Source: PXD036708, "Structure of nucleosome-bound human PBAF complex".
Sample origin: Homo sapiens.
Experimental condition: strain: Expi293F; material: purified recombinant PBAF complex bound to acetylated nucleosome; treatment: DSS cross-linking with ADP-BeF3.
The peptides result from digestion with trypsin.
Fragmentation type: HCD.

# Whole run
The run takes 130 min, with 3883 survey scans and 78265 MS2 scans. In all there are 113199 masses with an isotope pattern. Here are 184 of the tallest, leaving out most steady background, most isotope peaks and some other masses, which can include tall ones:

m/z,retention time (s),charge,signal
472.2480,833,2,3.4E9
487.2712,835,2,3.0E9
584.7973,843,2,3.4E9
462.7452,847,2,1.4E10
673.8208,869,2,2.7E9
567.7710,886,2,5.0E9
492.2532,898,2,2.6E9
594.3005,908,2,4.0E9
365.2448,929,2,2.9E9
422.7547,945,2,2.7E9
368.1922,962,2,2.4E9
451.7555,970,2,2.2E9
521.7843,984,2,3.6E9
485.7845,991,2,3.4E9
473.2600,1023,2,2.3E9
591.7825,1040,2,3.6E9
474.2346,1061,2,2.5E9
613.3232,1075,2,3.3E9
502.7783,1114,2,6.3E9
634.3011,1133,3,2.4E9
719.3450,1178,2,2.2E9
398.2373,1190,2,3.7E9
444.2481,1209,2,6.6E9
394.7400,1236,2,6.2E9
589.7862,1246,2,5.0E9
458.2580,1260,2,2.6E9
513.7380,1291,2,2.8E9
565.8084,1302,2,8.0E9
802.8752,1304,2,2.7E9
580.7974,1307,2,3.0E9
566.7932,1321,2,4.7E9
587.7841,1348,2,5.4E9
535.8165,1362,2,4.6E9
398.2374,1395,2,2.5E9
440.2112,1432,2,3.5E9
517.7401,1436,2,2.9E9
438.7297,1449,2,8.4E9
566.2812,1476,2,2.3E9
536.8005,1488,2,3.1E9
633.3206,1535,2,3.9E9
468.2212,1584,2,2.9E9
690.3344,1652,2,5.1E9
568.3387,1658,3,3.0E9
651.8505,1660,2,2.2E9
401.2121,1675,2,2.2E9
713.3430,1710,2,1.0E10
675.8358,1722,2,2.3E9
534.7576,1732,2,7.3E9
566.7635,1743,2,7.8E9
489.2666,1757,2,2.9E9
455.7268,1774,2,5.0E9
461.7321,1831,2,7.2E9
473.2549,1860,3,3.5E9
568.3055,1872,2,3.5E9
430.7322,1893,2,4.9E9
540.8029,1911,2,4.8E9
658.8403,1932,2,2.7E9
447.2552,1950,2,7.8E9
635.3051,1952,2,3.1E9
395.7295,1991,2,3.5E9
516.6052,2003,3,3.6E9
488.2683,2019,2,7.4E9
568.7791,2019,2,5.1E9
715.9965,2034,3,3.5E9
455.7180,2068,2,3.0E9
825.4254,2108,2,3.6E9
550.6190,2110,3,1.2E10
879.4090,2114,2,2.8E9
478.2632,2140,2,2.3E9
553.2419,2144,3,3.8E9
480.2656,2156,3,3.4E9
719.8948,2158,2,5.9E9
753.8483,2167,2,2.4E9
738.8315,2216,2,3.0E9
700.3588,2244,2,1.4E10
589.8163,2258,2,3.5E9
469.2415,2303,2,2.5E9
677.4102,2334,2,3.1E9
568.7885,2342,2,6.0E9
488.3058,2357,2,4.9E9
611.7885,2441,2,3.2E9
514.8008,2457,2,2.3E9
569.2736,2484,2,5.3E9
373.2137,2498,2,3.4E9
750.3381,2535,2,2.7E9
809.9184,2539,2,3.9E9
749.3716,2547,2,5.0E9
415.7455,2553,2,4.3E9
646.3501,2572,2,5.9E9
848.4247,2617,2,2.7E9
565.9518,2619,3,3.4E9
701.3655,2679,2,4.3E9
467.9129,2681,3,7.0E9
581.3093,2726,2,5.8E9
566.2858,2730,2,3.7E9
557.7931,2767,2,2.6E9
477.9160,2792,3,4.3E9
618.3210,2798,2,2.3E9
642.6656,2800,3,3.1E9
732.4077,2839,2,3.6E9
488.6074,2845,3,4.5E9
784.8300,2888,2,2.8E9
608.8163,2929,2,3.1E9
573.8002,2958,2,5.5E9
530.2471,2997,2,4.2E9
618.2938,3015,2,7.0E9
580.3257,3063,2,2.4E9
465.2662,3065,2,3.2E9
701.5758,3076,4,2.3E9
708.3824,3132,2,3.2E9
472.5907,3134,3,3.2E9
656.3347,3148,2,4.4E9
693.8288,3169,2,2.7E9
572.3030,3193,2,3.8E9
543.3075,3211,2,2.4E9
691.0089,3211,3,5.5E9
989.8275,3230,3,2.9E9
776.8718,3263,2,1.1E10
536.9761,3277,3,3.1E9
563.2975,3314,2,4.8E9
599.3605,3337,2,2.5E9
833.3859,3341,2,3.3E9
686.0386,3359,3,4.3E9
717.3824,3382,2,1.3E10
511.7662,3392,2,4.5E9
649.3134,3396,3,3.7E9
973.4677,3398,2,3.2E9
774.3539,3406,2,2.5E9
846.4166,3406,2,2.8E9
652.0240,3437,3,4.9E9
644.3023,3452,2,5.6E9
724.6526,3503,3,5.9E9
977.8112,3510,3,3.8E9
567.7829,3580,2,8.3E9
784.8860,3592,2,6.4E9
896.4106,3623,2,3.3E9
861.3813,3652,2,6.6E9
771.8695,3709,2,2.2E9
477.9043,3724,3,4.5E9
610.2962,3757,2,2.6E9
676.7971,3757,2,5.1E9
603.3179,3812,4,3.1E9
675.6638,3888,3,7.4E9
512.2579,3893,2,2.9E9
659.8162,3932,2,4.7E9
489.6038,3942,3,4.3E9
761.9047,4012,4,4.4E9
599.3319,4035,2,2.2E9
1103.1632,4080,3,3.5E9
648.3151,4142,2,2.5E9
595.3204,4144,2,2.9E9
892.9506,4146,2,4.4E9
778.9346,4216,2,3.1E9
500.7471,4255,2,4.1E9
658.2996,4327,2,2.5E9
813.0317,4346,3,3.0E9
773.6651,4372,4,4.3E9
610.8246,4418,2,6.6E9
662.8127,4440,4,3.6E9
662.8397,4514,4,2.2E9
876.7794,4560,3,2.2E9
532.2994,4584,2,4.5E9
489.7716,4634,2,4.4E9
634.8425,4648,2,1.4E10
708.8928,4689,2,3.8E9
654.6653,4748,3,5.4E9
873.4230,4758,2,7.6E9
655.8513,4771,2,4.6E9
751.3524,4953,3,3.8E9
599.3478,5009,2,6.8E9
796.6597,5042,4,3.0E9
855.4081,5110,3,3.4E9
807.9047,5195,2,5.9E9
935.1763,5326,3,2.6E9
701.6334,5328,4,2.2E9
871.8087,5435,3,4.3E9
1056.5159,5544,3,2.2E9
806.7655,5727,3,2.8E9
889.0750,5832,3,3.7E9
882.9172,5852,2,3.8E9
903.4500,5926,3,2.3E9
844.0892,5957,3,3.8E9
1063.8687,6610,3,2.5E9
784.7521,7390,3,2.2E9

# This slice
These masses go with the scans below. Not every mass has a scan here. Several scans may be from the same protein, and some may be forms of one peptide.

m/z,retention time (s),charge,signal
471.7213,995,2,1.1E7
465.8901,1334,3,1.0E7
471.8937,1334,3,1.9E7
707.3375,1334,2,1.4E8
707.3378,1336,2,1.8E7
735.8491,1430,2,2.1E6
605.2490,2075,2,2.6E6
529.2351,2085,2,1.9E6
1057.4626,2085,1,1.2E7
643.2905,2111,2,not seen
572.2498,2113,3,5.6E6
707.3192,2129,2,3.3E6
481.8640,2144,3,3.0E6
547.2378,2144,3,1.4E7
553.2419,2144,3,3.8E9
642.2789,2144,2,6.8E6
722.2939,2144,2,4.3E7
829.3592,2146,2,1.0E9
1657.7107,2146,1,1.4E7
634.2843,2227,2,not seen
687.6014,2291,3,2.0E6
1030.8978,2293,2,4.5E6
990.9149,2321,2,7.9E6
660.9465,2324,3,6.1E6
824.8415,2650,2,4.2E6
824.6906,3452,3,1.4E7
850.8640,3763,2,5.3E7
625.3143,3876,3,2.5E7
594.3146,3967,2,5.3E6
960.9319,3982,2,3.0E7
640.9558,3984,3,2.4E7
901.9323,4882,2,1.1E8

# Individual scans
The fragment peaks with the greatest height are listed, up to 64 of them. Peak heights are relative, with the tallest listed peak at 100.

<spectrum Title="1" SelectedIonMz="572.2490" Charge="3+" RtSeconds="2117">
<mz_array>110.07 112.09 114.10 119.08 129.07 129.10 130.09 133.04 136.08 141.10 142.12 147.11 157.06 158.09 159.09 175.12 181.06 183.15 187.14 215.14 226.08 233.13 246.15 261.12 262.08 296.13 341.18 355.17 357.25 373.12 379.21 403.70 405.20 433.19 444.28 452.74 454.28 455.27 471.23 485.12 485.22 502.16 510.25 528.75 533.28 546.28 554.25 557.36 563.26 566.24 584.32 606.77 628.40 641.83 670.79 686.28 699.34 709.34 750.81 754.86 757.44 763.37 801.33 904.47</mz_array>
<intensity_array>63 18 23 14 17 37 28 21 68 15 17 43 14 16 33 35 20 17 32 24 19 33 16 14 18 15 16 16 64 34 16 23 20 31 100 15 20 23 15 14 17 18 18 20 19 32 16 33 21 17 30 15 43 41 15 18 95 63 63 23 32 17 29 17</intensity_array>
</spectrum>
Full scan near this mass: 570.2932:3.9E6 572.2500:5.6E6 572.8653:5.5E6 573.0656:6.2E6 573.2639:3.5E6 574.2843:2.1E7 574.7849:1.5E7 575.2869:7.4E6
Fragment ions:
  175.12 y_1+ +R
  379.21 y_3+ +FG
  510.25 y_4+ +M
  670.79 y_10++
  750.81 y_11++ +C(cam)
  801.33 y_12++ +T
  215.14 b_2+ +LT
  158.09 y_1-NH3+
  403.70 y_6-H2O++
  187.14 a_2+
  566.24 prec-H2O+++
  112.09 R-NH3 immonium
  133.04 C(cam) immonium
Sequences that fit:
  LTC(cam)EEEEEK(cam)MFGR, 0.35
  LTC(cam)EEEEE(cam)KMFGR, 0.10
  LTC(cam)EEEE(cam)EKMFGR, 0.10
  LTC(cam)EEE(cam)EEKMFGR, 0.05
  other, 0.40
These differ only in where the modification sits.

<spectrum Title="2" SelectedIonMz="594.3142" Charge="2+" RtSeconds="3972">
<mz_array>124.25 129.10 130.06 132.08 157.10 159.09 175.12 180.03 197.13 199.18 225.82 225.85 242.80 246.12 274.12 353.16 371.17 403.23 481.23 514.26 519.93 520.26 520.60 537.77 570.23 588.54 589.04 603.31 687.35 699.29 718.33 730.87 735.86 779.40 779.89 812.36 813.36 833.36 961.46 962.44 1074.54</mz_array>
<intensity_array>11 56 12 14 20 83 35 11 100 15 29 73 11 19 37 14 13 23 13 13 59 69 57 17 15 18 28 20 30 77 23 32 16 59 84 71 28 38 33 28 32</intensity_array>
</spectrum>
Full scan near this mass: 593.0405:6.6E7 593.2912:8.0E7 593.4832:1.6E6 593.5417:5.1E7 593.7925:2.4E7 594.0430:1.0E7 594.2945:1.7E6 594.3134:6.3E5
Fragment ions:
  175.12 y_1+ +R
  403.23 y_3+ +VE
  603.31 y_5+ +AE
  718.33 y_6+ +D
  833.36 y_7+ +D
  961.46 y_8+ +K
  481.23 y_8++
  1074.54 y_9+ +I
  537.77 y_9++
  514.26 y_4-H2O+
  199.18 a_2+
Sequences that fit:
  IIKDDAEVER, 0.99

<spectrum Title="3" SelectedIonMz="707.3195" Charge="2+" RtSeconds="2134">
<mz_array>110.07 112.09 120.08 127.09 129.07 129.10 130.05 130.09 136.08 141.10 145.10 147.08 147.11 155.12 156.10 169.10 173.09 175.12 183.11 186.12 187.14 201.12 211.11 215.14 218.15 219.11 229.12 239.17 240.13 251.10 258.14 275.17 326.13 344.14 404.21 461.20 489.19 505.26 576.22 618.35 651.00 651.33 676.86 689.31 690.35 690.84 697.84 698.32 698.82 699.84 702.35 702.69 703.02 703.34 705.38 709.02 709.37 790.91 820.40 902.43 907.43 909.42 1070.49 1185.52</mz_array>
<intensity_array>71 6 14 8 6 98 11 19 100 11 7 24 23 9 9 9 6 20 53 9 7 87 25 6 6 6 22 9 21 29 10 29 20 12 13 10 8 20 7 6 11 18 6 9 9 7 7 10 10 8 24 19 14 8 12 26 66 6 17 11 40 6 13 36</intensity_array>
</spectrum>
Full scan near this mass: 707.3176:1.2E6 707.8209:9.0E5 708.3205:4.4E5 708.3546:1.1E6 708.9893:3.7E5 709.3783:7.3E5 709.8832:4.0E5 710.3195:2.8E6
Fragment ions:
  147.08 y_1+ +Q
  275.17 y_2+ +K
  404.21 y_3+ +E
  505.26 y_4+ +T
  618.35 y_5+ +L
  705.38 y_6+ +S
  820.40 y_7+ +D
  907.43 y_8+ +S
  1070.49 y_9+ +Y
  1185.52 y_10+ +D
  229.12 b_2+ +EV
  344.14 b_3+ +D
  129.07 y_1-H2O+
  130.05 y_1-NH3+
  258.14 y_2-NH3+
  211.11 b_2-H2O+
  326.13 b_3-H2O+
  489.19 b_4-H2O+
  576.22 b_5-H2O+
  201.12 a_2+
  187.14 int LT-CO
  215.14 int LT
  251.10 int YS
  136.08 Y immonium
Sequences that fit:
  EVDYSDSLTEKQ, 0.99

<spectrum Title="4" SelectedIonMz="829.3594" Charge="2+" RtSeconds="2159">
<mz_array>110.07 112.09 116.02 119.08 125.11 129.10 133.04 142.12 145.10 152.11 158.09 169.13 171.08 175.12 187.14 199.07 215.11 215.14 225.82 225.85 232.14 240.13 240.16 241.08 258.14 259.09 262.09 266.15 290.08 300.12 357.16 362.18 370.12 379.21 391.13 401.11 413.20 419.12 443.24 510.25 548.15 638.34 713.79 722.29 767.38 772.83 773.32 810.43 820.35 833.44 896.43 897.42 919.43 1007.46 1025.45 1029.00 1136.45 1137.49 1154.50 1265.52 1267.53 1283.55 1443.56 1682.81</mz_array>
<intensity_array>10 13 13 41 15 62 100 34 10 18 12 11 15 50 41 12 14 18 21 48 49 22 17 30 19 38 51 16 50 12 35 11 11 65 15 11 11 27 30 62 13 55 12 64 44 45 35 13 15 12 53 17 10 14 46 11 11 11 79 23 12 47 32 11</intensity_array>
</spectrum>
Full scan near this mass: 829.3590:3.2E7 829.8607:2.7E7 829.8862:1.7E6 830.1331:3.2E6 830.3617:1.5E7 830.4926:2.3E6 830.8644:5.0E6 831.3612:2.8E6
Fragment ions:
  175.12 y_1+ +R
  232.14 y_2+ +G
  379.21 y_3+ +F
  510.25 y_4+ +M
  638.34 y_5+ +K
  767.38 y_6+ +E
  896.43 y_7+ +E
  1025.45 y_8+ +E
  1154.50 y_9+ +E
  1283.55 y_10+ +E
  1443.56 y_11+ +C(cam)
  722.29 y_11++
  772.83 y_12++ +T
  215.14 b_2+ +LT
  713.79 b_11++
  158.09 y_1-NH3+
  215.11 y_2-NH3+
  362.18 y_3-NH3+
  1007.46 y_8-H2O+
  1137.49 y_9-NH3+
  1265.52 y_10-H2O+
  357.16 b_3-H2O+
  187.14 a_2+
  820.35 prec-H2O++
  240.13 int EK-H2O
  241.08 int EE-H2O
  258.14 int EK
  259.09 int EE
  262.09 int TC(cam)
  290.08 int C(cam)E
  391.13 int TC(cam)E
  401.11 int C(cam)EE-H2O
  419.12 int C(cam)EE
  112.09 R-NH3 immonium
  133.04 C(cam) immonium
Sequences that fit:
  LTC(cam)EEEEEKMFGR, 0.99

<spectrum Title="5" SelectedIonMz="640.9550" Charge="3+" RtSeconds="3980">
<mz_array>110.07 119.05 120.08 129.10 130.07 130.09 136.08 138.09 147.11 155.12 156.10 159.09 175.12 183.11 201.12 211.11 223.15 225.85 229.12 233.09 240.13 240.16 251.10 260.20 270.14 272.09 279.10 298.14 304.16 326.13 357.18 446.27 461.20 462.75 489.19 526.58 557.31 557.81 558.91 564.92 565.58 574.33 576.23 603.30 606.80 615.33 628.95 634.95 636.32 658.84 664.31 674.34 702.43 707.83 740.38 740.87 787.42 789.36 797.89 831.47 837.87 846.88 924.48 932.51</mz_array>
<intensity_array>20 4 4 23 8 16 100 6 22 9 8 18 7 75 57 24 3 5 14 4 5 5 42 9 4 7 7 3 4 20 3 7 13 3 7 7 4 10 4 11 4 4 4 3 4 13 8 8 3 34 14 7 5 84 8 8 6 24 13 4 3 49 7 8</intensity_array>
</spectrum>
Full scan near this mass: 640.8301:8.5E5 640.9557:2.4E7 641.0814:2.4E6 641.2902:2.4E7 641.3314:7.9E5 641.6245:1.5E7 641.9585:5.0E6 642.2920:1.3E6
Fragment ions:
  147.11 y_1+ +K
  260.20 y_2+ +L
  446.27 y_3+ +W
  574.33 y_4+ +Q
  702.43 y_5+ +K
  831.47 y_6+ +E
  932.51 y_7+ +T
  606.80 y_9++ +S(ph)L
  664.31 y_10++ +D
  707.83 y_11++ +S
  789.36 y_12++ +Y
  526.58 y_12+++
  846.88 y_13++ +D
  564.92 y_13+++
  229.12 b_2+ +EV
  129.10 y_1-H2O+
  130.09 y_1-NH3+
  557.31 y_4-NH3+
  557.81 y_9-H3PO4++
  615.33 y_10-H3PO4++
  658.84 y_11-H3PO4++
  740.38 y_12-H3PO4++
  797.89 y_13-H3PO4++
  837.87 y_13-H2O++
  211.11 b_2-H2O+
  326.13 b_3-H2O+
  489.19 b_4-H2O+
  576.23 b_5-H2O+
  201.12 a_2+
  634.95 prec-H2O+++
  233.09 int YS-H2O
  251.10 int YS
  279.10 int DY
  136.08 Y immonium
  159.09 W immonium
Sequences that fit:
  EVDYSDS(ph)LTEKQWLK, 0.98

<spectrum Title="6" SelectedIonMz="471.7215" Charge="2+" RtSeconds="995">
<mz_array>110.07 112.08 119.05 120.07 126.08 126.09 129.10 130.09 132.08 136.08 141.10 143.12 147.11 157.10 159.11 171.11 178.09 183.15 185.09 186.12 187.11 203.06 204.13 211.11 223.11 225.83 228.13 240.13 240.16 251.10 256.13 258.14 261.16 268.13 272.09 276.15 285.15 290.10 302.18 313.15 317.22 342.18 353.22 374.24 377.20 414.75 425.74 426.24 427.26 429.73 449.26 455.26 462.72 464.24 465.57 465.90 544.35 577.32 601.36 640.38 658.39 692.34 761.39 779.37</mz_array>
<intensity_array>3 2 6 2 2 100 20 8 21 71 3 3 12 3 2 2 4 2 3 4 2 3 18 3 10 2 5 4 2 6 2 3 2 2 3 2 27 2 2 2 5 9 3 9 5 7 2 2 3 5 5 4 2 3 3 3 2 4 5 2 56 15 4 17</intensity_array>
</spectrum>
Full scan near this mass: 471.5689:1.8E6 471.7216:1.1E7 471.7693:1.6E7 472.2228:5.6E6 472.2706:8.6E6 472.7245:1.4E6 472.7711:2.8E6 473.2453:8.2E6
Fragment ions:
  147.11 y_1+ +K
  276.15 y_2+ +E
  377.20 y_3+ +T
  577.32 y_5+ +SL
  692.34 y_6+ +D
  779.37 y_7+ +S
  251.10 b_2+ +YS
  129.10 y_1-H2O+
  130.09 y_1-NH3+
  258.14 y_2-H2O+
  223.11 a_2+
  462.72 prec-H2O++
  272.09 int SDS-H2O
  290.10 int SDS
  136.08 Y immonium
Sequences that fit:
  YSDSLTEK, 0.99

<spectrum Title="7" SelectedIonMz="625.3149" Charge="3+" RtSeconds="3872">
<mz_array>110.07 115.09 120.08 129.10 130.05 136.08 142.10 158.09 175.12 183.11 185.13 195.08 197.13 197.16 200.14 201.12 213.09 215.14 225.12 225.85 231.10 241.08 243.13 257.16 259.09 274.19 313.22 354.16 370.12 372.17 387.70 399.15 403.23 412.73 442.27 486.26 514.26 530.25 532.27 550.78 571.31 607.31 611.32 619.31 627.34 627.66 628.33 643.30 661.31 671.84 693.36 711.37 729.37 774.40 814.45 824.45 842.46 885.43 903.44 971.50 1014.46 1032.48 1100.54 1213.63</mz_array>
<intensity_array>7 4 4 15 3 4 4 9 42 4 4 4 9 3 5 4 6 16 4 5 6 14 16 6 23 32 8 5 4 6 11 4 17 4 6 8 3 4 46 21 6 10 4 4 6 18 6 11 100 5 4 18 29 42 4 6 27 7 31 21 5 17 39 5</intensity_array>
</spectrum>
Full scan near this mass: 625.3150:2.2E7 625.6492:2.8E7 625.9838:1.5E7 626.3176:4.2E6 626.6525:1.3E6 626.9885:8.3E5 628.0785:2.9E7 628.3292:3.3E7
Fragment ions:
  175.12 y_1+ +R
  274.19 y_2+ +V
  403.23 y_3+ +E
  532.27 y_4+ +E
  661.31 y_5+ +E
  774.40 y_6+ +I
  387.70 y_6++
  903.44 y_7+ +E
  1032.48 y_8+ +E
  200.14 b_2+ +KA
  313.22 b_3+ +I
  442.27 b_4+ +E
  571.31 b_5+ +E
  628.33 b_6+ +G
  729.37 b_7+ +T
  842.46 b_8+ +L
  971.50 b_9+ +E
  486.26 b_9++
  1100.54 b_10+ +E
  550.78 b_10++
  1213.63 b_11+ +I
  607.31 b_11++
  671.84 b_12++ +E
  158.09 y_1-NH3+
  257.16 y_2-NH3+
  514.26 y_4-H2O+
  643.30 y_5-H2O+
  885.43 y_7-H2O+
  1014.46 y_8-H2O+
  183.11 b_2-NH3+
  711.37 b_7-H2O+
  824.45 b_8-H2O+
  412.73 b_8-H2O++
  619.31 prec-H2O+++
  185.13 int AI
  197.13 int TL-H2O
  215.14 int TL
  225.12 int IE-H2O
  231.10 int EE-CO
  241.08 int EE-H2O
  243.13 int IE
  259.09 int EE
  354.16 int IEE-H2O
  372.17 int IEE
Sequences that fit:
  KAIEEGTLEEIEEEVR, 0.99

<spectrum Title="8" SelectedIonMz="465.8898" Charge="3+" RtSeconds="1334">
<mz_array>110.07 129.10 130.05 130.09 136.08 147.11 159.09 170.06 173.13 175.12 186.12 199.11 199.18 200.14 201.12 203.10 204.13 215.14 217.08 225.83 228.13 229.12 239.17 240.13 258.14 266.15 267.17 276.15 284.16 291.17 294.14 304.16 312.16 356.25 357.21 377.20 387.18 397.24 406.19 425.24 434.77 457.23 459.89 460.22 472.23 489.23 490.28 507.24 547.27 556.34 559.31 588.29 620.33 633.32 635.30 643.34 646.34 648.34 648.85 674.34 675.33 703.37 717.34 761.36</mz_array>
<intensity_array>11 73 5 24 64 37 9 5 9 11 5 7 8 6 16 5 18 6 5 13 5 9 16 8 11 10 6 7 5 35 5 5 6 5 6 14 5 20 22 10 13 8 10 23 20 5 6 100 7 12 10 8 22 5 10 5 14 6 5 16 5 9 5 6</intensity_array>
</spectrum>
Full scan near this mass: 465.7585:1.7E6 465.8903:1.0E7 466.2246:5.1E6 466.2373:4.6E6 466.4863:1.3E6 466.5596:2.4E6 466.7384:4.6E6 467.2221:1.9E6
Compared with scan 6, the neutral mass is about 453.22 Da heavier. Recurring here: that scan's y_1+, y_2+ and y_3+.
Fragment ions:
  147.11 y_1+ +K
  276.15 y_2+ +E
  377.20 y_3+ +T
  490.28 y_4+ +L
  559.31 y_5+ +S(-h2o)
  674.34 y_6+ +D
  761.36 y_7+ +S
  258.14 b_2+ +KE
  357.21 b_3+ +V
  635.30 b_5+ +DY
  129.10 y_1-H2O+
  130.09 y_1-NH3+
  240.13 b_2-H2O+
  459.89 prec-H2O+++
  460.22 prec-NH3+++
  266.15 int S(-h2o)LT-H2O
  284.16 int S(-h2o)LT
  136.08 Y immonium
Sequences that fit:
  KEVDYSDS(-h2o)LTEK, 0.65
  KEVDYSD(-h2o)SLTEK, 0.20
  other, 0.15
These differ only in where the modification sits.

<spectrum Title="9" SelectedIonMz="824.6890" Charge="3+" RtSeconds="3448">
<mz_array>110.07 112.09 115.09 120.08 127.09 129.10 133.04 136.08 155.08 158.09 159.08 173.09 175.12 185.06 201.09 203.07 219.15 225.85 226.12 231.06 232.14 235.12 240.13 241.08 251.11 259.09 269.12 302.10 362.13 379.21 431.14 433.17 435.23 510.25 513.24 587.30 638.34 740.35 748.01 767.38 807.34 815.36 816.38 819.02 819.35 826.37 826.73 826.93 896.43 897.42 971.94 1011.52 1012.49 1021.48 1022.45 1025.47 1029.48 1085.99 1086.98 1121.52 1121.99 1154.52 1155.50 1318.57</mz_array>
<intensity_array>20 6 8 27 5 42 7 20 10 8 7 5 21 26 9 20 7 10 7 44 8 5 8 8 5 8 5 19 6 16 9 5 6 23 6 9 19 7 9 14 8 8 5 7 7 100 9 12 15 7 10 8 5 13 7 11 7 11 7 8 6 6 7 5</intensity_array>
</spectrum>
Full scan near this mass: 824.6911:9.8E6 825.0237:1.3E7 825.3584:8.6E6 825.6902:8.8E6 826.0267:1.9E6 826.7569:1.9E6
Compared with scan 4, the neutral mass is about 814.34 Da heavier. The peaks in common include scan 4's y_2+, y_3+, y_4+, y_5+, y_6+, y_7+, y_8+ and y_9+. Moved by the same mass: that scan's b_2+ to 1029.48 (b_9+ here).
Fragment ions:
  175.12 y_1+ +R
  232.14 y_2+ +G
  379.21 y_3+ +F
  510.25 y_4+ +M
  638.34 y_5+ +K
  767.38 y_6+ +E
  896.43 y_7+ +E
  1025.47 y_8+ +E
  513.24 y_8++
  1154.52 y_9+ +E
  971.94 y_15++
  1021.48 y_16++ +V
  1085.99 y_17++ +E
  1121.52 y_18++ +A
  748.01 y_18+++
  231.06 b_2+ +DD
  302.10 b_3+ +A
  431.14 b_4+ +E
  815.36 b_7+ +VER
  1029.48 b_9+ +LT
  1318.57 b_11+ +C(cam)E
  158.09 y_1-NH3+
  203.07 a_2+
  819.02 prec-NH3+++
  173.09 int AE-CO
  201.09 int AE
  241.08 int EE-H2O
  259.09 int EE
  112.09 R-NH3 immonium
  120.08 F immonium
  133.04 C(cam) immonium
Sequences that fit:
  DDAEVERLTC(cam)EEEEEKMFGR, 0.99

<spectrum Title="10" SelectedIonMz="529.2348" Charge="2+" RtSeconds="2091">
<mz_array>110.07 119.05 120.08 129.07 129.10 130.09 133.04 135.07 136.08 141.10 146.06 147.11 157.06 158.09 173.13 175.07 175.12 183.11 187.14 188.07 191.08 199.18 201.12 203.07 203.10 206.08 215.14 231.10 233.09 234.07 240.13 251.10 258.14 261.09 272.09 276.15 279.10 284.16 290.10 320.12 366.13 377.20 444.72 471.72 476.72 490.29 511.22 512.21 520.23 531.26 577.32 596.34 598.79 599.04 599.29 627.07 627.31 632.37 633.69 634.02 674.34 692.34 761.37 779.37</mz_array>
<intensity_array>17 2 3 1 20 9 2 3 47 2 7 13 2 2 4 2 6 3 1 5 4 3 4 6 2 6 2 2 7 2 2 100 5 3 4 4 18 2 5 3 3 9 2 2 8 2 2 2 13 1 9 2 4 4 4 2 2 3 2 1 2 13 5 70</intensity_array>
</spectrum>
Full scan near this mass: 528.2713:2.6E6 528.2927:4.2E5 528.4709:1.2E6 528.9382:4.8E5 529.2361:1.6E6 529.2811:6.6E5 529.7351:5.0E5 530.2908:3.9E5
Compared with scan 6, the neutral mass is about 115.03 Da heavier. The peaks in common include that scan's y_1+, y_2+, y_3+, y_5+, y_6+ and y_7+. Shifted by that mass: that scan's b_2+ to 366.13 (b_3+ here).
Fragment ions:
  147.11 y_1+ +K
  276.15 y_2+ +E
  377.20 y_3+ +T
  490.29 y_4+ +L
  577.32 y_5+ +S
  692.34 y_6+ +D
  779.37 y_7+ +S
  471.72 y_8++ +Y
  279.10 b_2+ +DY
  366.13 b_3+ +S
  129.10 y_1-H2O+
  130.09 y_1-NH3+
  258.14 y_2-H2O+
  761.37 y_7-H2O+
  261.09 b_2-H2O+
  251.10 a_2+
  520.23 prec-H2O++
  173.13 int SL-CO
  175.07 int SD-CO
  183.11 int SL-H2O
  187.14 int LT-CO
  201.12 int SL
  203.07 int SD
  203.10 int TE-CO
  215.14 int LT
  231.10 int TE
  272.09 int SDS-H2O
  290.10 int SDS
  136.08 Y immonium
Sequences that fit:
  DYSDSLTEK, 0.99

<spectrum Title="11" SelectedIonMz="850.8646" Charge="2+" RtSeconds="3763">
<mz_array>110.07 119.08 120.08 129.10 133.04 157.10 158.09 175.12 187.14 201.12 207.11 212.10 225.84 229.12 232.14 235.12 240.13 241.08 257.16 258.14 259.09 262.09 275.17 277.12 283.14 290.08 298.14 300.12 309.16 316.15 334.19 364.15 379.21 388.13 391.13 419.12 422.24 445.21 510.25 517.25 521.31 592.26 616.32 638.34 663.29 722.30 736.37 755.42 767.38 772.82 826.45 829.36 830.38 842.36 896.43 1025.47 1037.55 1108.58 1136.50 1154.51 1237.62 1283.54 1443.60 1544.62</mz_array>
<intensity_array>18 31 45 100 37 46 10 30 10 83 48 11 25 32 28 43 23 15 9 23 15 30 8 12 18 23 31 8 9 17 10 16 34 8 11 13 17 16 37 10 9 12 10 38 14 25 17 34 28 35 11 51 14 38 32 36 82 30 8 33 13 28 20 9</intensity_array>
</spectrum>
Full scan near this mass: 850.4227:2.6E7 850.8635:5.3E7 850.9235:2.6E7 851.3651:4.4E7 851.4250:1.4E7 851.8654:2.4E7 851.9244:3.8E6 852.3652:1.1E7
Relative to scan 4, the neutral mass is about 43.01 Da heavier. Shared peaks include scan 4's y_5+, y_6+, y_7+, y_8+, y_9+, y_10+, y_11++ and y_12++. Moved by the same mass: scan 4's b_2+ to 258.14.
Fragment ions:
  175.12 y_1+ +R
  232.14 y_2+ +G
  379.21 y_3+ +F
  510.25 y_4+ +M
  638.34 y_5+ +K
  767.38 y_6+ +E
  896.43 y_7+ +E
  1025.47 y_8+ +E
  1154.51 y_9+ +E
  1283.54 y_10+ +E
  722.30 y_11++ +C(cam)
  1544.62 y_12+ +T
  772.82 y_12++
  157.10 b_1+ +(carb)-L
  258.14 b_2+ +T
  158.09 y_1-NH3+
  1136.50 y_9-H2O+
  240.13 b_2-H2O+
  129.10 a_1+
  842.36 prec-NH3++
  241.08 int EE-H2O
  259.09 int EE
  262.09 int TC(cam)
  290.08 int C(cam)E
  388.13 int EEE
  391.13 int TC(cam)E
  419.12 int C(cam)EE
  120.08 F immonium
  133.04 C(cam) immonium
Sequences that fit:
  (carb)-LTC(cam)EEEEEKMFGR, 0.90

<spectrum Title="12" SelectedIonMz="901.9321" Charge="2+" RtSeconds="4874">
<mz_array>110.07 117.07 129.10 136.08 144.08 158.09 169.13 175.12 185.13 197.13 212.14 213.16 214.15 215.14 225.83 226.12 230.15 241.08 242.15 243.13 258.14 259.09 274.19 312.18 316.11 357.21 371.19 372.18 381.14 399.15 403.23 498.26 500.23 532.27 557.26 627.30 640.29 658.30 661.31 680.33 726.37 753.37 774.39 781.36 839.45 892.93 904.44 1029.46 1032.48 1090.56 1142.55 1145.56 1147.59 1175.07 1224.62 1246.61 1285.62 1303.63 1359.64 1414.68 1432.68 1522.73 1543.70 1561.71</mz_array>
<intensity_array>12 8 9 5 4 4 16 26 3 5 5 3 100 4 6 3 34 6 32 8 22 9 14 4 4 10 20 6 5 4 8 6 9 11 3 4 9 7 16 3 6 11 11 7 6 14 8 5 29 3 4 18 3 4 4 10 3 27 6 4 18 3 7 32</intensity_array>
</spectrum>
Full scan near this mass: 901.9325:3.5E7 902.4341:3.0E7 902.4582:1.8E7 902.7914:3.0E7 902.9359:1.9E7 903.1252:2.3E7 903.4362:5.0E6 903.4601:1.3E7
Relative to scan 7, the neutral mass is about 71.07 Da lighter. Shared peaks include scan 7's y_1+, y_2+, y_3+, y_4+, y_5+, y_6+ and y_8+. Shifted by that mass: that scan's b_3+ to 242.15 (b_2+ here), b_4+ to 371.19 (b_3+ here), b_5+ to 500.23 (b_4+ here), b_6+ to 557.26 (b_5+ here), b_7+ to 658.30 (b_6+ here).
Fragment ions:
  175.12 y_1+ +R
  274.19 y_2+ +V
  403.23 y_3+ +E
  532.27 y_4+ +E
  661.31 y_5+ +E
  774.39 y_6+ +I
  1032.48 y_8+ +EE
  1145.56 y_9+ +L
  1246.61 y_10+ +T
  1303.63 y_11+ +G
  1432.68 y_12+ +E
  1561.71 y_13+ +E
  781.36 y_13++
  242.15 b_2+ +(cam)-AI
  371.19 b_3+ +E
  500.23 b_4+ +E
  557.26 b_5+ +G
  658.30 b_6+ +T
  1029.46 b_9+ +LEE
  1142.55 b_10+ +I
  158.09 y_1-NH3+
  1285.62 y_11-H2O+
  1414.68 y_12-H2O+
  1543.70 y_13-H2O+
  640.29 b_6-H2O+
  753.37 b_7-H2O+
  214.15 a_2+
  892.93 prec-H2O++
  197.13 int TL-H2O
  215.14 int TL
  241.08 int EE-H2O
  243.13 int IE
  259.09 int EE
  316.11 int EEG
  372.18 int IEE
Sequences that fit:
  (cam)-AIEEGTLEEIEEEVR, 0.65
  other, 0.35

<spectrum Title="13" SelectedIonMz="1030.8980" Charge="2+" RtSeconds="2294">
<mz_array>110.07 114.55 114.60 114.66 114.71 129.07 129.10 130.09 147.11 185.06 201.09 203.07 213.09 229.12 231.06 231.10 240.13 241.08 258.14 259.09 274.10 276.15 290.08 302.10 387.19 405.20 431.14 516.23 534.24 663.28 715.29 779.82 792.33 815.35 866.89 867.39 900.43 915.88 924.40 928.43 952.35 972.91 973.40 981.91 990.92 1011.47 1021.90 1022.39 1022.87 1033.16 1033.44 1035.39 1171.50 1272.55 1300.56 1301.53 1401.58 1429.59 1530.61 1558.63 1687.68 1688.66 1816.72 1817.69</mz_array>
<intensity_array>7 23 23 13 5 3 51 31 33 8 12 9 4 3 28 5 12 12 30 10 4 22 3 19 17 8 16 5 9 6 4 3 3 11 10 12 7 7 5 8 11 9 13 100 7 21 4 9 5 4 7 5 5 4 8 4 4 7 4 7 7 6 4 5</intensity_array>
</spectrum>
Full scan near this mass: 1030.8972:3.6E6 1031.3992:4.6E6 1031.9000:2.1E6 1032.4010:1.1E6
Against scan 9, this peptide measures about 411.26 Da lighter. Shared peaks include that scan's b_2+, b_3+, b_4+ and b_7+. Moved by the same mass, divided by the ion's charge: scan 9's y_18++ to 915.88 (y_14++ here).
Fragment ions:
  147.11 y_1+ +K
  276.15 y_2+ +E
  405.20 y_3+ +E
  534.24 y_4+ +E
  663.28 y_5+ +E
  792.33 y_6+ +E
  952.35 y_7+ +C(cam)
  915.88 y_14++
  231.06 b_2+ +DD
  302.10 b_3+ +A
  431.14 b_4+ +E
  815.35 b_7+ +VER
  928.43 b_8+ +L
  129.10 y_1-H2O+
  130.09 y_1-NH3+
  258.14 y_2-H2O+
  387.19 y_3-H2O+
  516.23 y_4-H2O+
  1035.39 y_8-H3PO4+
  866.89 y_14-H3PO4++
  924.40 y_15-H3PO4++
  1011.47 b_9-H3PO4+
  1171.50 b_10-H3PO4+
  1300.56 b_11-H3PO4+
  1429.59 b_12-H3PO4+
  715.29 b_12-H3PO4++
  1558.63 b_13-H3PO4+
  779.82 b_13-H3PO4++
  1687.68 b_14-H3PO4+
  1816.72 b_15-H3PO4+
  203.07 a_2+
  274.10 a_3+
  981.91 prec-H3PO4++
  1021.90 prec-H2O++
  1022.39 prec-NH3++
  201.09 int AE
  229.12 int EV
  231.10 int EE-CO
  241.08 int EE-H2O
  259.09 int EE
  290.08 int C(cam)E
  867.39 y_14-H3PO4++ isotope
Sequences that fit:
  DDAEVERLT(ph)C(cam)EEEEEK, 0.99

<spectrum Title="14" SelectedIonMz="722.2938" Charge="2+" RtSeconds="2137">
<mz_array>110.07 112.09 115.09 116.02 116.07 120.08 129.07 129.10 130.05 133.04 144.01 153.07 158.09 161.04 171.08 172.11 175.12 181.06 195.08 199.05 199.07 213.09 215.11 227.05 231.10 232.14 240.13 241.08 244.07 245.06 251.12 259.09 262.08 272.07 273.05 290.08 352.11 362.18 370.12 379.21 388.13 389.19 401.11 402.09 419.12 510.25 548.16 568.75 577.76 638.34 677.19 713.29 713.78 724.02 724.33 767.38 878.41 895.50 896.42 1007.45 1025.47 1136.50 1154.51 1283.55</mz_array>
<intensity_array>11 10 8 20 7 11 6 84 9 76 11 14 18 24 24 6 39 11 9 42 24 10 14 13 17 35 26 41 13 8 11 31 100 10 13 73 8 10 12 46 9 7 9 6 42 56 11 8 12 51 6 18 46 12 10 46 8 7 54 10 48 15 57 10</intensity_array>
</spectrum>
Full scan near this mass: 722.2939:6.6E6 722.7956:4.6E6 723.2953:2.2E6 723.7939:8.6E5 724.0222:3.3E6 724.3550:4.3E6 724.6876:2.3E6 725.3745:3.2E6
Against scan 4, this peptide measures about 214.13 Da lighter. The peaks in common include that scan's y_3+, y_4+, y_5+, y_6+, y_7+, y_8+, y_9+ and y_10+.
Fragment ions:
  175.12 y_1+ +R
  232.14 y_2+ +G
  379.21 y_3+ +F
  510.25 y_4+ +M
  638.34 y_5+ +K
  767.38 y_6+ +E
  896.42 y_7+ +E
  1025.47 y_8+ +E
  1154.51 y_9+ +E
  577.76 y_9++
  1283.55 y_10+ +E
  290.08 b_2+ +C(cam)E
  419.12 b_3+ +E
  548.16 b_4+ +E
  158.09 y_1-NH3+
  215.11 y_2-NH3+
  362.18 y_3-NH3+
  878.41 y_7-H2O+
  1007.45 y_8-H2O+
  1136.50 y_9-H2O+
  568.75 y_9-H2O++
  272.07 b_2-H2O+
  401.11 b_3-H2O+
  133.04 a_1+
  262.08 a_2+
  713.29 prec-H2O++
  713.78 prec-NH3++
  231.10 int EE-CO
  241.08 int EE-H2O
  259.09 int EE
  370.12 int EEE-H2O
  388.13 int EEE
  112.09 R-NH3 immonium
  120.08 F immonium
Sequences that fit:
  C(cam)EEEEEKMFGR, 0.99

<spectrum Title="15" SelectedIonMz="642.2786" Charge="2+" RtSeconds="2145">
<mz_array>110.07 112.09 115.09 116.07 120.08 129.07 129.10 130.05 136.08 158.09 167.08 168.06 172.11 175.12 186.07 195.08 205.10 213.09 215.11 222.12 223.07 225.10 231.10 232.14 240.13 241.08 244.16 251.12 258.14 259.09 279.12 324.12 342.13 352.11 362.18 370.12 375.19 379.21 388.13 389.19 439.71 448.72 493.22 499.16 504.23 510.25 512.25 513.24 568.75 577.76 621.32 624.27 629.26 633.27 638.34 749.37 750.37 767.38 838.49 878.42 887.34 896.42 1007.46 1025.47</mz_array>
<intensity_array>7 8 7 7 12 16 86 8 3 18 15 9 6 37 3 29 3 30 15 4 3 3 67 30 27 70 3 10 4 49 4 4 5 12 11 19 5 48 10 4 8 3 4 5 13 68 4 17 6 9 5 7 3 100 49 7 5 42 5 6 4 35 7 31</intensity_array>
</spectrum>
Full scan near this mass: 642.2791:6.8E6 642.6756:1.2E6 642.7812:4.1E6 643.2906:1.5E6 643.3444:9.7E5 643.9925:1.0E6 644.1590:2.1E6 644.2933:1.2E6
Against scan 14, the neutral mass is about 160.03 Da lighter. The two peak together, so the shorter may have broken off the longer in the ion source. The peaks in common include scan 14's y_2+, y_3+, y_4+, y_5+, y_6+, y_7+, y_8+ and y_9++. Shifted by that mass: that scan's b_3+ to 259.09 (b_2+ here), b_4+ to 388.13 (b_3+ here).
Fragment ions:
  175.12 y_1+ +R
  232.14 y_2+ +G
  379.21 y_3+ +F
  510.25 y_4+ +M
  638.34 y_5+ +K
  767.38 y_6+ +E
  896.42 y_7+ +E
  448.72 y_7++
  1025.47 y_8+ +E
  513.24 y_8++
  577.76 y_9++ +E
  259.09 b_2+ +EE
  388.13 b_3+ +E
  158.09 y_1-NH3+
  215.11 y_2-NH3+
  362.18 y_3-NH3+
  493.22 y_4-NH3+
  621.32 y_5-NH3+
  749.37 y_6-H2O+
  375.19 y_6-H2O++
  878.42 y_7-H2O+
  439.71 y_7-H2O++
  1007.46 y_8-H2O+
  504.23 y_8-H2O++
  568.75 y_9-H2O++
  241.08 b_2-H2O+
  370.12 b_3-H2O+
  499.16 b_4-H2O+
  887.34 b_7-H2O+
  231.10 a_2+
  633.27 prec-H2O++
  205.10 int FG
  240.13 int EK-H2O
  251.12 int MF-CO
  258.14 int EK
  279.12 int MF
  112.09 R-NH3 immonium
  120.08 F immonium
Sequences that fit:
  EEEEEKMFGR, 0.99

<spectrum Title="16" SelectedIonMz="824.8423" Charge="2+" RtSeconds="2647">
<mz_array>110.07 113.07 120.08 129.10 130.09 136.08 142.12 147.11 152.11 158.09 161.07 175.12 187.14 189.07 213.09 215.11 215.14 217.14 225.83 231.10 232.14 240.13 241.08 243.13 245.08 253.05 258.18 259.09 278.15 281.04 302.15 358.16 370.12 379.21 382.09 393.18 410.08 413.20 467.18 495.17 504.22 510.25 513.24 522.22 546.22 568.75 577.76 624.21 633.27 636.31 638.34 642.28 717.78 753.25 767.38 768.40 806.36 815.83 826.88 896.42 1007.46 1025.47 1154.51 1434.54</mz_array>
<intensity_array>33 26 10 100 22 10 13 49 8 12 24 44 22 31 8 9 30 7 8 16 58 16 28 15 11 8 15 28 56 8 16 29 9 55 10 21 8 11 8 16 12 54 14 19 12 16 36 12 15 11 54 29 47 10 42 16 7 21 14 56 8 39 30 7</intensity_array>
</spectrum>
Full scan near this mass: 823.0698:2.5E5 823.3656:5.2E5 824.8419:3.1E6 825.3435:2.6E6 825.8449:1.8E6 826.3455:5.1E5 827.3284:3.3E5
Relative to scan 4, the neutral mass is about 9.03 Da lighter. Recurring here: scan 4's y_2+, y_3+, y_4+, y_5+, y_6+, y_7+, y_8+ and y_9+. Moved by the same mass, divided by the ion's charge: scan 4's y_11+ to 1434.54, y_11++ to 717.78.
Fragment ions:
  175.12 y_1+ +R
  232.14 y_2+ +G
  379.21 y_3+ +F
  510.25 y_4+ +M
  638.34 y_5+ +K
  767.38 y_6+ +E
  896.42 y_7+ +E
  1025.47 y_8+ +E
  513.24 y_8++
  1154.51 y_9+ +E
  577.76 y_9++
  642.28 y_10++ +E
  1434.54 y_11+ +C(triox)
  717.78 y_11++
  215.14 b_2+ +LT
  495.17 b_4+ +C(triox)E
  158.09 y_1-NH3+
  215.11 y_2-NH3+
  1007.46 y_8-H2O+
  568.75 y_9-H2O++
  633.27 y_10-H2O++
  187.14 a_2+
  467.18 a_4+
  815.83 prec-H2O++
  231.10 int EE-CO
  241.08 int EE-H2O
  253.05 int TC(triox)
  259.09 int EE
  281.04 int C(triox)E
  382.09 int TC(triox)E
  410.08 int C(triox)EE
  120.08 F immonium
Sequences that fit:
  LTC(triox)EEEEEKMFGR, 0.90

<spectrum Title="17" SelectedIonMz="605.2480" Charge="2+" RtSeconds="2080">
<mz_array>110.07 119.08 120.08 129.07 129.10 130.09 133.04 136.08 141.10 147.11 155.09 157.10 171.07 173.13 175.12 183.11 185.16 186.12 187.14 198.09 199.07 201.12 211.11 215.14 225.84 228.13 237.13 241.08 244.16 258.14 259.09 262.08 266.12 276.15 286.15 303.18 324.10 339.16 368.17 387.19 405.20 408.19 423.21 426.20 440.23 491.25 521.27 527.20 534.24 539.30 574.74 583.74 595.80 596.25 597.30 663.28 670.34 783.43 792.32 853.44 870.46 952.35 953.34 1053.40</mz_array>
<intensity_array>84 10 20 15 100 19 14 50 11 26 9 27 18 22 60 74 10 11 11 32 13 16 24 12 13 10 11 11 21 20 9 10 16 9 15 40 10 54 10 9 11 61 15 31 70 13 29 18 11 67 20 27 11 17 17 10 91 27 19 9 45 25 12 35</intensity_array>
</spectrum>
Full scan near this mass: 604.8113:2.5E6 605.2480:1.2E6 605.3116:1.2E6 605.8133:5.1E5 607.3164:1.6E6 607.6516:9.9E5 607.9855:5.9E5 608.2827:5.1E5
Compared with scan 11, the neutral mass is about 491.23 Da lighter. Shared peaks include scan 11's b_1+ and b_2+. Moved by the same mass: scan 11's y_6+ to 276.15 (y_2+ here), y_7+ to 405.20 (y_3+ here), y_8+ to 534.24 (y_4+ here), y_9+ to 663.28 (y_5+ here), y_10+ to 792.32 (y_6+ here).
Fragment ions:
  147.11 y_1+ +K
  276.15 y_2+ +E
  405.20 y_3+ +E
  534.24 y_4+ +E
  663.28 y_5+ +E
  792.32 y_6+ +E
  952.35 y_7+ +C(cam)
  1053.40 y_8+ +T
  527.20 y_8++
  157.10 b_1+ +(carb)-L
  258.14 b_2+ +T
  130.09 y_1-NH3+
  387.19 y_3-H2O+
  129.10 a_1+
  596.25 prec-H2O++
  133.04 C(cam) immonium
Sequences that fit:
  (carb)-LTC(cam)EEEEEK, 0.85
  other, 0.15

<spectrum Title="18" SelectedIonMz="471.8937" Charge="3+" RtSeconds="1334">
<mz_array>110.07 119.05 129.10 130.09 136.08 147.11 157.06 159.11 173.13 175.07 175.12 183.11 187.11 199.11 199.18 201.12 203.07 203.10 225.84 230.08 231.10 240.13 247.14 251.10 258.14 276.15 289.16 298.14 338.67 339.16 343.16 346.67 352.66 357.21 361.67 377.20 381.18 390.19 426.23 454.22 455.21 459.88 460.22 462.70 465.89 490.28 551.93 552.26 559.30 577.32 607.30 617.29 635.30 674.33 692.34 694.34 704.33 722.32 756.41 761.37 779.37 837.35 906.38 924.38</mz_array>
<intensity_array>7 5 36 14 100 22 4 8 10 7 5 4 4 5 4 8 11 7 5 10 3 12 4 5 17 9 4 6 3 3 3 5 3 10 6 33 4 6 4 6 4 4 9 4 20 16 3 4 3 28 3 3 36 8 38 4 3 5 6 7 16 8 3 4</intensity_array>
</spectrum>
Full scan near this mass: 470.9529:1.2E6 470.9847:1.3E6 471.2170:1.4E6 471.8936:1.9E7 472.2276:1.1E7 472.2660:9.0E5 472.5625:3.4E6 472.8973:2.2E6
Compared with scan 10, the neutral mass is about 356.20 Da heavier. Recurring here: that scan's y_1+, y_2+, y_3+, y_4+, y_5+, y_6+ and y_7+. Shifted by that mass: that scan's b_2+ to 635.30 (b_5+ here), b_3+ to 722.32 (b_6+ here).
Fragment ions:
  147.11 y_1+ +K
  276.15 y_2+ +E
  377.20 y_3+ +T
  490.28 y_4+ +L
  577.32 y_5+ +S
  289.16 y_5++
  692.34 y_6+ +D
  346.67 y_6++
  779.37 y_7+ +S
  390.19 y_7++
  258.14 b_2+ +KE
  357.21 b_3+ +V
  635.30 b_5+ +DY
  722.32 b_6+ +S
  361.67 b_6++
  837.35 b_7+ +D
  924.38 b_8+ +S
  462.70 b_8++
  129.10 y_1-H2O+
  130.09 y_1-NH3+
  559.30 y_5-H2O+
  674.33 y_6-H2O+
  761.37 y_7-H2O+
  381.18 y_7-H2O++
  240.13 b_2-H2O+
  454.22 b_4-H2O+
  455.21 b_4-NH3+
  617.29 b_5-H2O+
  704.33 b_6-H2O+
  352.66 b_6-H2O++
  906.38 b_8-H2O+
  607.30 a_5+
  694.34 a_6+
  465.89 prec-H2O+++
  173.13 int SL-CO
  175.07 int SD-CO
  183.11 int SL-H2O
  201.12 int SL
  203.07 int SD
  203.10 int TE-CO
  231.10 int TE
  251.10 int YS
  136.08 Y immonium
Sequences that fit:
  KEVDYSDSLTEK, 0.99

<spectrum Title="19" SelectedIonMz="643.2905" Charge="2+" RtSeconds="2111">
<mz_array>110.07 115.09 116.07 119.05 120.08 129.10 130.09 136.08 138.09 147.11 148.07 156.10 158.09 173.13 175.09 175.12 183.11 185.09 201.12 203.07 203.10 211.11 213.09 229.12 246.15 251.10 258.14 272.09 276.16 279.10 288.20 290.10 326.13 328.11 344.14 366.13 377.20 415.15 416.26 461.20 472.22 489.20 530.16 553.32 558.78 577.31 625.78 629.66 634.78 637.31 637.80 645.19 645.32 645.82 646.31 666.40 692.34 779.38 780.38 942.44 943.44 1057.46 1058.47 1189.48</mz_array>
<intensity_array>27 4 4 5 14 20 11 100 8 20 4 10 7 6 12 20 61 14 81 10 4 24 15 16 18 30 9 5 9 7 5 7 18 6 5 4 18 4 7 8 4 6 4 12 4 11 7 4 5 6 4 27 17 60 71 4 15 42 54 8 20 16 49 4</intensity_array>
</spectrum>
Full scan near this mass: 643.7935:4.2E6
Relative to scan 3, the neutral mass is about 128.06 Da lighter. Shared peaks include scan 3's b_2+ and b_3+. Shifted by that mass: that scan's y_2+ to 147.11 (y_1+ here), y_3+ to 276.16 (y_2+ here), y_4+ to 377.20 (y_3+ here), y_6+ to 577.31 (y_5+ here), y_7+ to 692.34 (y_6+ here).
Fragment ions:
  147.11 y_1+ +K
  276.16 y_2+ +E
  377.20 y_3+ +T
  577.31 y_5+ +SL
  692.34 y_6+ +D
  779.38 y_7+ +S
  942.44 y_8+ +Y
  1057.46 y_9+ +D
  229.12 b_2+ +EV
  344.14 b_3+ +D
  129.10 y_1-H2O+
  130.09 y_1-NH3+
  258.14 y_2-H2O+
  211.11 b_2-H2O+
  326.13 b_3-H2O+
  489.20 b_4-H2O+
  201.12 a_2+
  634.78 prec-NH3++
  272.09 int SDS-H2O
  290.10 int SDS
  366.13 int DYS
  136.08 Y immonium
Sequences that fit:
  EVDYSDSLTEK, 0.99

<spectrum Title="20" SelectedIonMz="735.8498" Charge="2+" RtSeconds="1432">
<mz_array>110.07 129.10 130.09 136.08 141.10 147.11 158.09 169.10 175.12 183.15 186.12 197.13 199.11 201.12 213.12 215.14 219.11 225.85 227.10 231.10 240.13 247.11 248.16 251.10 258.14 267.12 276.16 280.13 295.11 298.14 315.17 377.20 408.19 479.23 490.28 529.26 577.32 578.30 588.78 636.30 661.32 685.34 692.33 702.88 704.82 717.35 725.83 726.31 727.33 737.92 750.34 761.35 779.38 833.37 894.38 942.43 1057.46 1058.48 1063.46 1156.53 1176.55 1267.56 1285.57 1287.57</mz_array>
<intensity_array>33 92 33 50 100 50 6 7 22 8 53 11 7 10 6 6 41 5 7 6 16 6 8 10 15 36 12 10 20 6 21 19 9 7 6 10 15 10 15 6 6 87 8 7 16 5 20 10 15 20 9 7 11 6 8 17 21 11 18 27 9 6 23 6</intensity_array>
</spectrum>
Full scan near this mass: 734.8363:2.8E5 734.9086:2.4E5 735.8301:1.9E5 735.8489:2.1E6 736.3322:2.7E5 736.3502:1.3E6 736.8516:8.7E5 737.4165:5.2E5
Compared with scan 18, the neutral mass is about 57.03 Da heavier. The peaks in common include that scan's y_1+, y_2+, y_3+, y_4+, y_5+ and y_7+. Moved by the same mass: scan 18's b_2+ to 315.17, b_7+ to 894.38.
Fragment ions:
  147.11 y_1+ +K
  276.16 y_2+ +E
  377.20 y_3+ +T
  490.28 y_4+ +L
  577.32 y_5+ +S
  779.38 y_7+ +SD
  942.43 y_8+ +Y
  1057.46 y_9+ +D
  1156.53 y_10+ +V
  1285.57 y_11+ +E
  186.12 b_1+ +(cam)-K
  315.17 b_2+ +E
  529.26 b_4+ +VD
  894.38 b_7+ +YSD
  129.10 y_1-H2O+
  130.09 y_1-NH3+
  258.14 y_2-H2O+
  1267.56 y_11-H2O+
  298.14 b_2-NH3+
  761.35 b_6-H2O+
  727.33 prec-NH3++
  136.08 Y immonium
Sequences that fit:
  (cam)-KEVDYSDSLTEK, 0.70
  K(cam)EVDYSDSLTEK, 0.20
These differ only in where the modification sits.

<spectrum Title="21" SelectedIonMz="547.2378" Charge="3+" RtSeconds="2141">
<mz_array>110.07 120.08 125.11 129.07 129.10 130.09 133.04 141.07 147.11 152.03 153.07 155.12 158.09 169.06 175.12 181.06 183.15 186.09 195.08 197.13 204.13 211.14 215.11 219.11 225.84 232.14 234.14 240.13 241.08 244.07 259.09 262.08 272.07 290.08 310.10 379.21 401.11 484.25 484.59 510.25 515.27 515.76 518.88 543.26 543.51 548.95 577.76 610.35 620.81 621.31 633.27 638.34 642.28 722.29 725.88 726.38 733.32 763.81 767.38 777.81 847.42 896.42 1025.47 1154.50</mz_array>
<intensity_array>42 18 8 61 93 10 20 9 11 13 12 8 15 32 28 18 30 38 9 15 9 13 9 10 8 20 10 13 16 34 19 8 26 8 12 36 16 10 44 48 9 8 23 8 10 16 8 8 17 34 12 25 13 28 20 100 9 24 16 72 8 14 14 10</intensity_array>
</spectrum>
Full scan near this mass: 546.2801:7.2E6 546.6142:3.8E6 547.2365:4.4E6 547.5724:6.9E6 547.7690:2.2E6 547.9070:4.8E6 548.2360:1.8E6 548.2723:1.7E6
Fragment ions: no ion series assigned
Sequences that fit: not identified

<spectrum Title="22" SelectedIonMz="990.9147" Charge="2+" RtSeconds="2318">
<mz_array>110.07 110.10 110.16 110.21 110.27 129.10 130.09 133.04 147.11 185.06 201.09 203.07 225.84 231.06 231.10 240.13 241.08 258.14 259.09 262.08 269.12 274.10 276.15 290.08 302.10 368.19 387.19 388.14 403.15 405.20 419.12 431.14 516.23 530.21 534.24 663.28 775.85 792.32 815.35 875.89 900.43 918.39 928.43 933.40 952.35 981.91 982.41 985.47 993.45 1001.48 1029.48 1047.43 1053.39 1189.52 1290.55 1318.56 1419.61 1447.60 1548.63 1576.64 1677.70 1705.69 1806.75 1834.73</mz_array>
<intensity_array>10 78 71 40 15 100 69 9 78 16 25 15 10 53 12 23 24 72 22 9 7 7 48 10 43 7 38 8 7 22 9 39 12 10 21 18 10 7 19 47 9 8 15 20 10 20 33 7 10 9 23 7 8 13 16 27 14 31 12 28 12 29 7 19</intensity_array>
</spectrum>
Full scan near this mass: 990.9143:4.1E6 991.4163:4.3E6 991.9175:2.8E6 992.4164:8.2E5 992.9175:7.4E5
Relative to scan 13, the neutral mass is about 79.97 Da lighter. Shared peaks include scan 13's b_8+, y_1+, y_2+, y_3+, y_4+, y_5+, y_6+ and y_7+. Moved by the same mass, divided by the ion's charge: scan 13's y_14++ to 875.89.
Fragment ions:
  147.11 y_1+ +K
  276.15 y_2+ +E
  405.20 y_3+ +E
  534.24 y_4+ +E
  663.28 y_5+ +E
  792.32 y_6+ +E
  952.35 y_7+ +C(cam)
  1053.39 y_8+ +T
  775.85 y_12++
  875.89 y_14++ +AE
  933.40 y_15++ +D
  231.06 b_2+ +DD
  302.10 b_3+ +A
  431.14 b_4+ +E
  530.21 b_5+ +V
  815.35 b_7+ +ER
  928.43 b_8+ +L
  1029.48 b_9+ +T
  1189.52 b_10+ +C(cam)
  1318.56 b_11+ +E
  1447.60 b_12+ +E
  1576.64 b_13+ +E
  1705.69 b_14+ +E
  1834.73 b_15+ +E
  129.10 y_1-H2O+
  130.09 y_1-NH3+
  258.14 y_2-H2O+
  387.19 y_3-H2O+
  516.23 y_4-H2O+
  203.07 a_2+
  274.10 a_3+
  403.15 a_4+
  1290.55 a_11+
  1548.63 a_13+
  981.91 prec-H2O++
  982.41 prec-NH3++
  201.09 int AE
  231.10 int EE-CO
  241.08 int EE-H2O
  259.09 int EE
  262.08 int TC(cam)
  290.08 int C(cam)E
  388.14 int EEE
  419.12 int C(cam)EE
  133.04 C(cam) immonium
Sequences that fit:
  DDAEVERLTC(cam)EEEEEK, 0.99

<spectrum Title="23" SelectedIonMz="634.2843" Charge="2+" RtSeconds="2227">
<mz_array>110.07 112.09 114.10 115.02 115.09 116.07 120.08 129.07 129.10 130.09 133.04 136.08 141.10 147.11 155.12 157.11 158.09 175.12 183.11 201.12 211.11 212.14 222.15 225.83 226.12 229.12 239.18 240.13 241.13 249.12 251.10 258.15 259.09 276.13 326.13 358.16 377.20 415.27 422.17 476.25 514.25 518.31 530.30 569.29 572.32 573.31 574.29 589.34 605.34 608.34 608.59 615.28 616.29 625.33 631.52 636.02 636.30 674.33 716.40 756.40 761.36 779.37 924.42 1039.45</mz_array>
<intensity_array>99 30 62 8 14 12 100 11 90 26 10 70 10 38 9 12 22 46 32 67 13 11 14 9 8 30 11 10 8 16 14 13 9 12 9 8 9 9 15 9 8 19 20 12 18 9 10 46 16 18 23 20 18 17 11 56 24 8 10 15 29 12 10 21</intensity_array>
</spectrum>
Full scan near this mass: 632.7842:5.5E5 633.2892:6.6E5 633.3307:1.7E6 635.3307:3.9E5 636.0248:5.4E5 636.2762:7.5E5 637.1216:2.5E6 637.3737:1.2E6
Fragment ions: no ion series assigned
Sequences that fit: not identified

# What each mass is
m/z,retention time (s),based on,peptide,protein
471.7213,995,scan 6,YSDSLTEK,SMARCA4
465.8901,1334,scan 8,KEVDYSDS(-h2o)LTEK (site uncertain),SMARCA4
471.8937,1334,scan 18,KEVDYSDSLTEK,SMARCA4
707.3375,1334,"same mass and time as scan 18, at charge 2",KEVDYSDSLTEK,SMARCA4
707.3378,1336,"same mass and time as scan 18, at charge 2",KEVDYSDSLTEK,SMARCA4
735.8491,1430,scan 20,(cam)-KEVDYSDSLTEK (site uncertain),SMARCA4
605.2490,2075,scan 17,(carb)-LTC(cam)EEEEEK,SMARCA4 (or a close relative)
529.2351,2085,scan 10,DYSDSLTEK,SMARCA4
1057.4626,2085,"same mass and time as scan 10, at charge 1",DYSDSLTEK,SMARCA4
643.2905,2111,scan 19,EVDYSDSLTEK,SMARCA4
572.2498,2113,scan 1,LTC(cam)EEEEEK(cam)MFGR (only a guess),"SMARCA4, if the peptide is right"
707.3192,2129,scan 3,EVDYSDSLTEKQ,SMARCA4
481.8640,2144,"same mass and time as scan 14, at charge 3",C(cam)EEEEEKMFGR,SMARCA4
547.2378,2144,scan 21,unknown,-
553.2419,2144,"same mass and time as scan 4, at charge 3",LTC(cam)EEEEEKMFGR,SMARCA4
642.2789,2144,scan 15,EEEEEKMFGR,SMARCA4
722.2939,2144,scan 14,C(cam)EEEEEKMFGR,SMARCA4
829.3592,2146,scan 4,LTC(cam)EEEEEKMFGR,SMARCA4
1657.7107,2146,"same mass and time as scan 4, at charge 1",LTC(cam)EEEEEKMFGR,SMARCA4
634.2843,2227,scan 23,unknown,-
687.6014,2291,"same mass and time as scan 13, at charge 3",DDAEVERLT(ph)C(cam)EEEEEK,SMARCA4 (or a close relative)
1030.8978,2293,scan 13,DDAEVERLT(ph)C(cam)EEEEEK,SMARCA4 (or a close relative)
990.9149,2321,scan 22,DDAEVERLTC(cam)EEEEEK,SMARCA4 (or a close relative)
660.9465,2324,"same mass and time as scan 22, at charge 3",DDAEVERLTC(cam)EEEEEK,SMARCA4 (or a close relative)
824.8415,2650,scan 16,LTC(triox)EEEEEKMFGR,SMARCA4
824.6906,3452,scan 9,DDAEVERLTC(cam)EEEEEKMFGR,SMARCA4
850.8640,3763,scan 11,(carb)-LTC(cam)EEEEEKMFGR,SMARCA4
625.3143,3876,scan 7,KAIEEGTLEEIEEEVR,SMARCA4
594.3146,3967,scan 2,IIKDDAEVER,SMARCA4 (or a close relative)
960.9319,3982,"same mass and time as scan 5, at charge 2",EVDYSDS(ph)LTEKQWLK,SMARCA4
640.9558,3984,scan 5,EVDYSDS(ph)LTEKQWLK,SMARCA4
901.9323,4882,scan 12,(cam)-AIEEGTLEEIEEEVR (uncertain),"SMARCA4, if the peptide is right"

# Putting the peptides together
- Scans 2, 3, 4, 5, 6, 7, 8, 9, 10, 11, 13, 14, 15, 16, 17, 18, 19, 20 and 22: 14 peptides of SWI/SNF-related matrix-associated actin-dependent regulator of chromatin subfamily A member 4 (SMARCA4, P51532). These scans cover residues 1347-1369 and 1375-1405 of its 1647 residues. 3 of the peptides could also come from a close relative. Scans 1 and 12 may belong here too.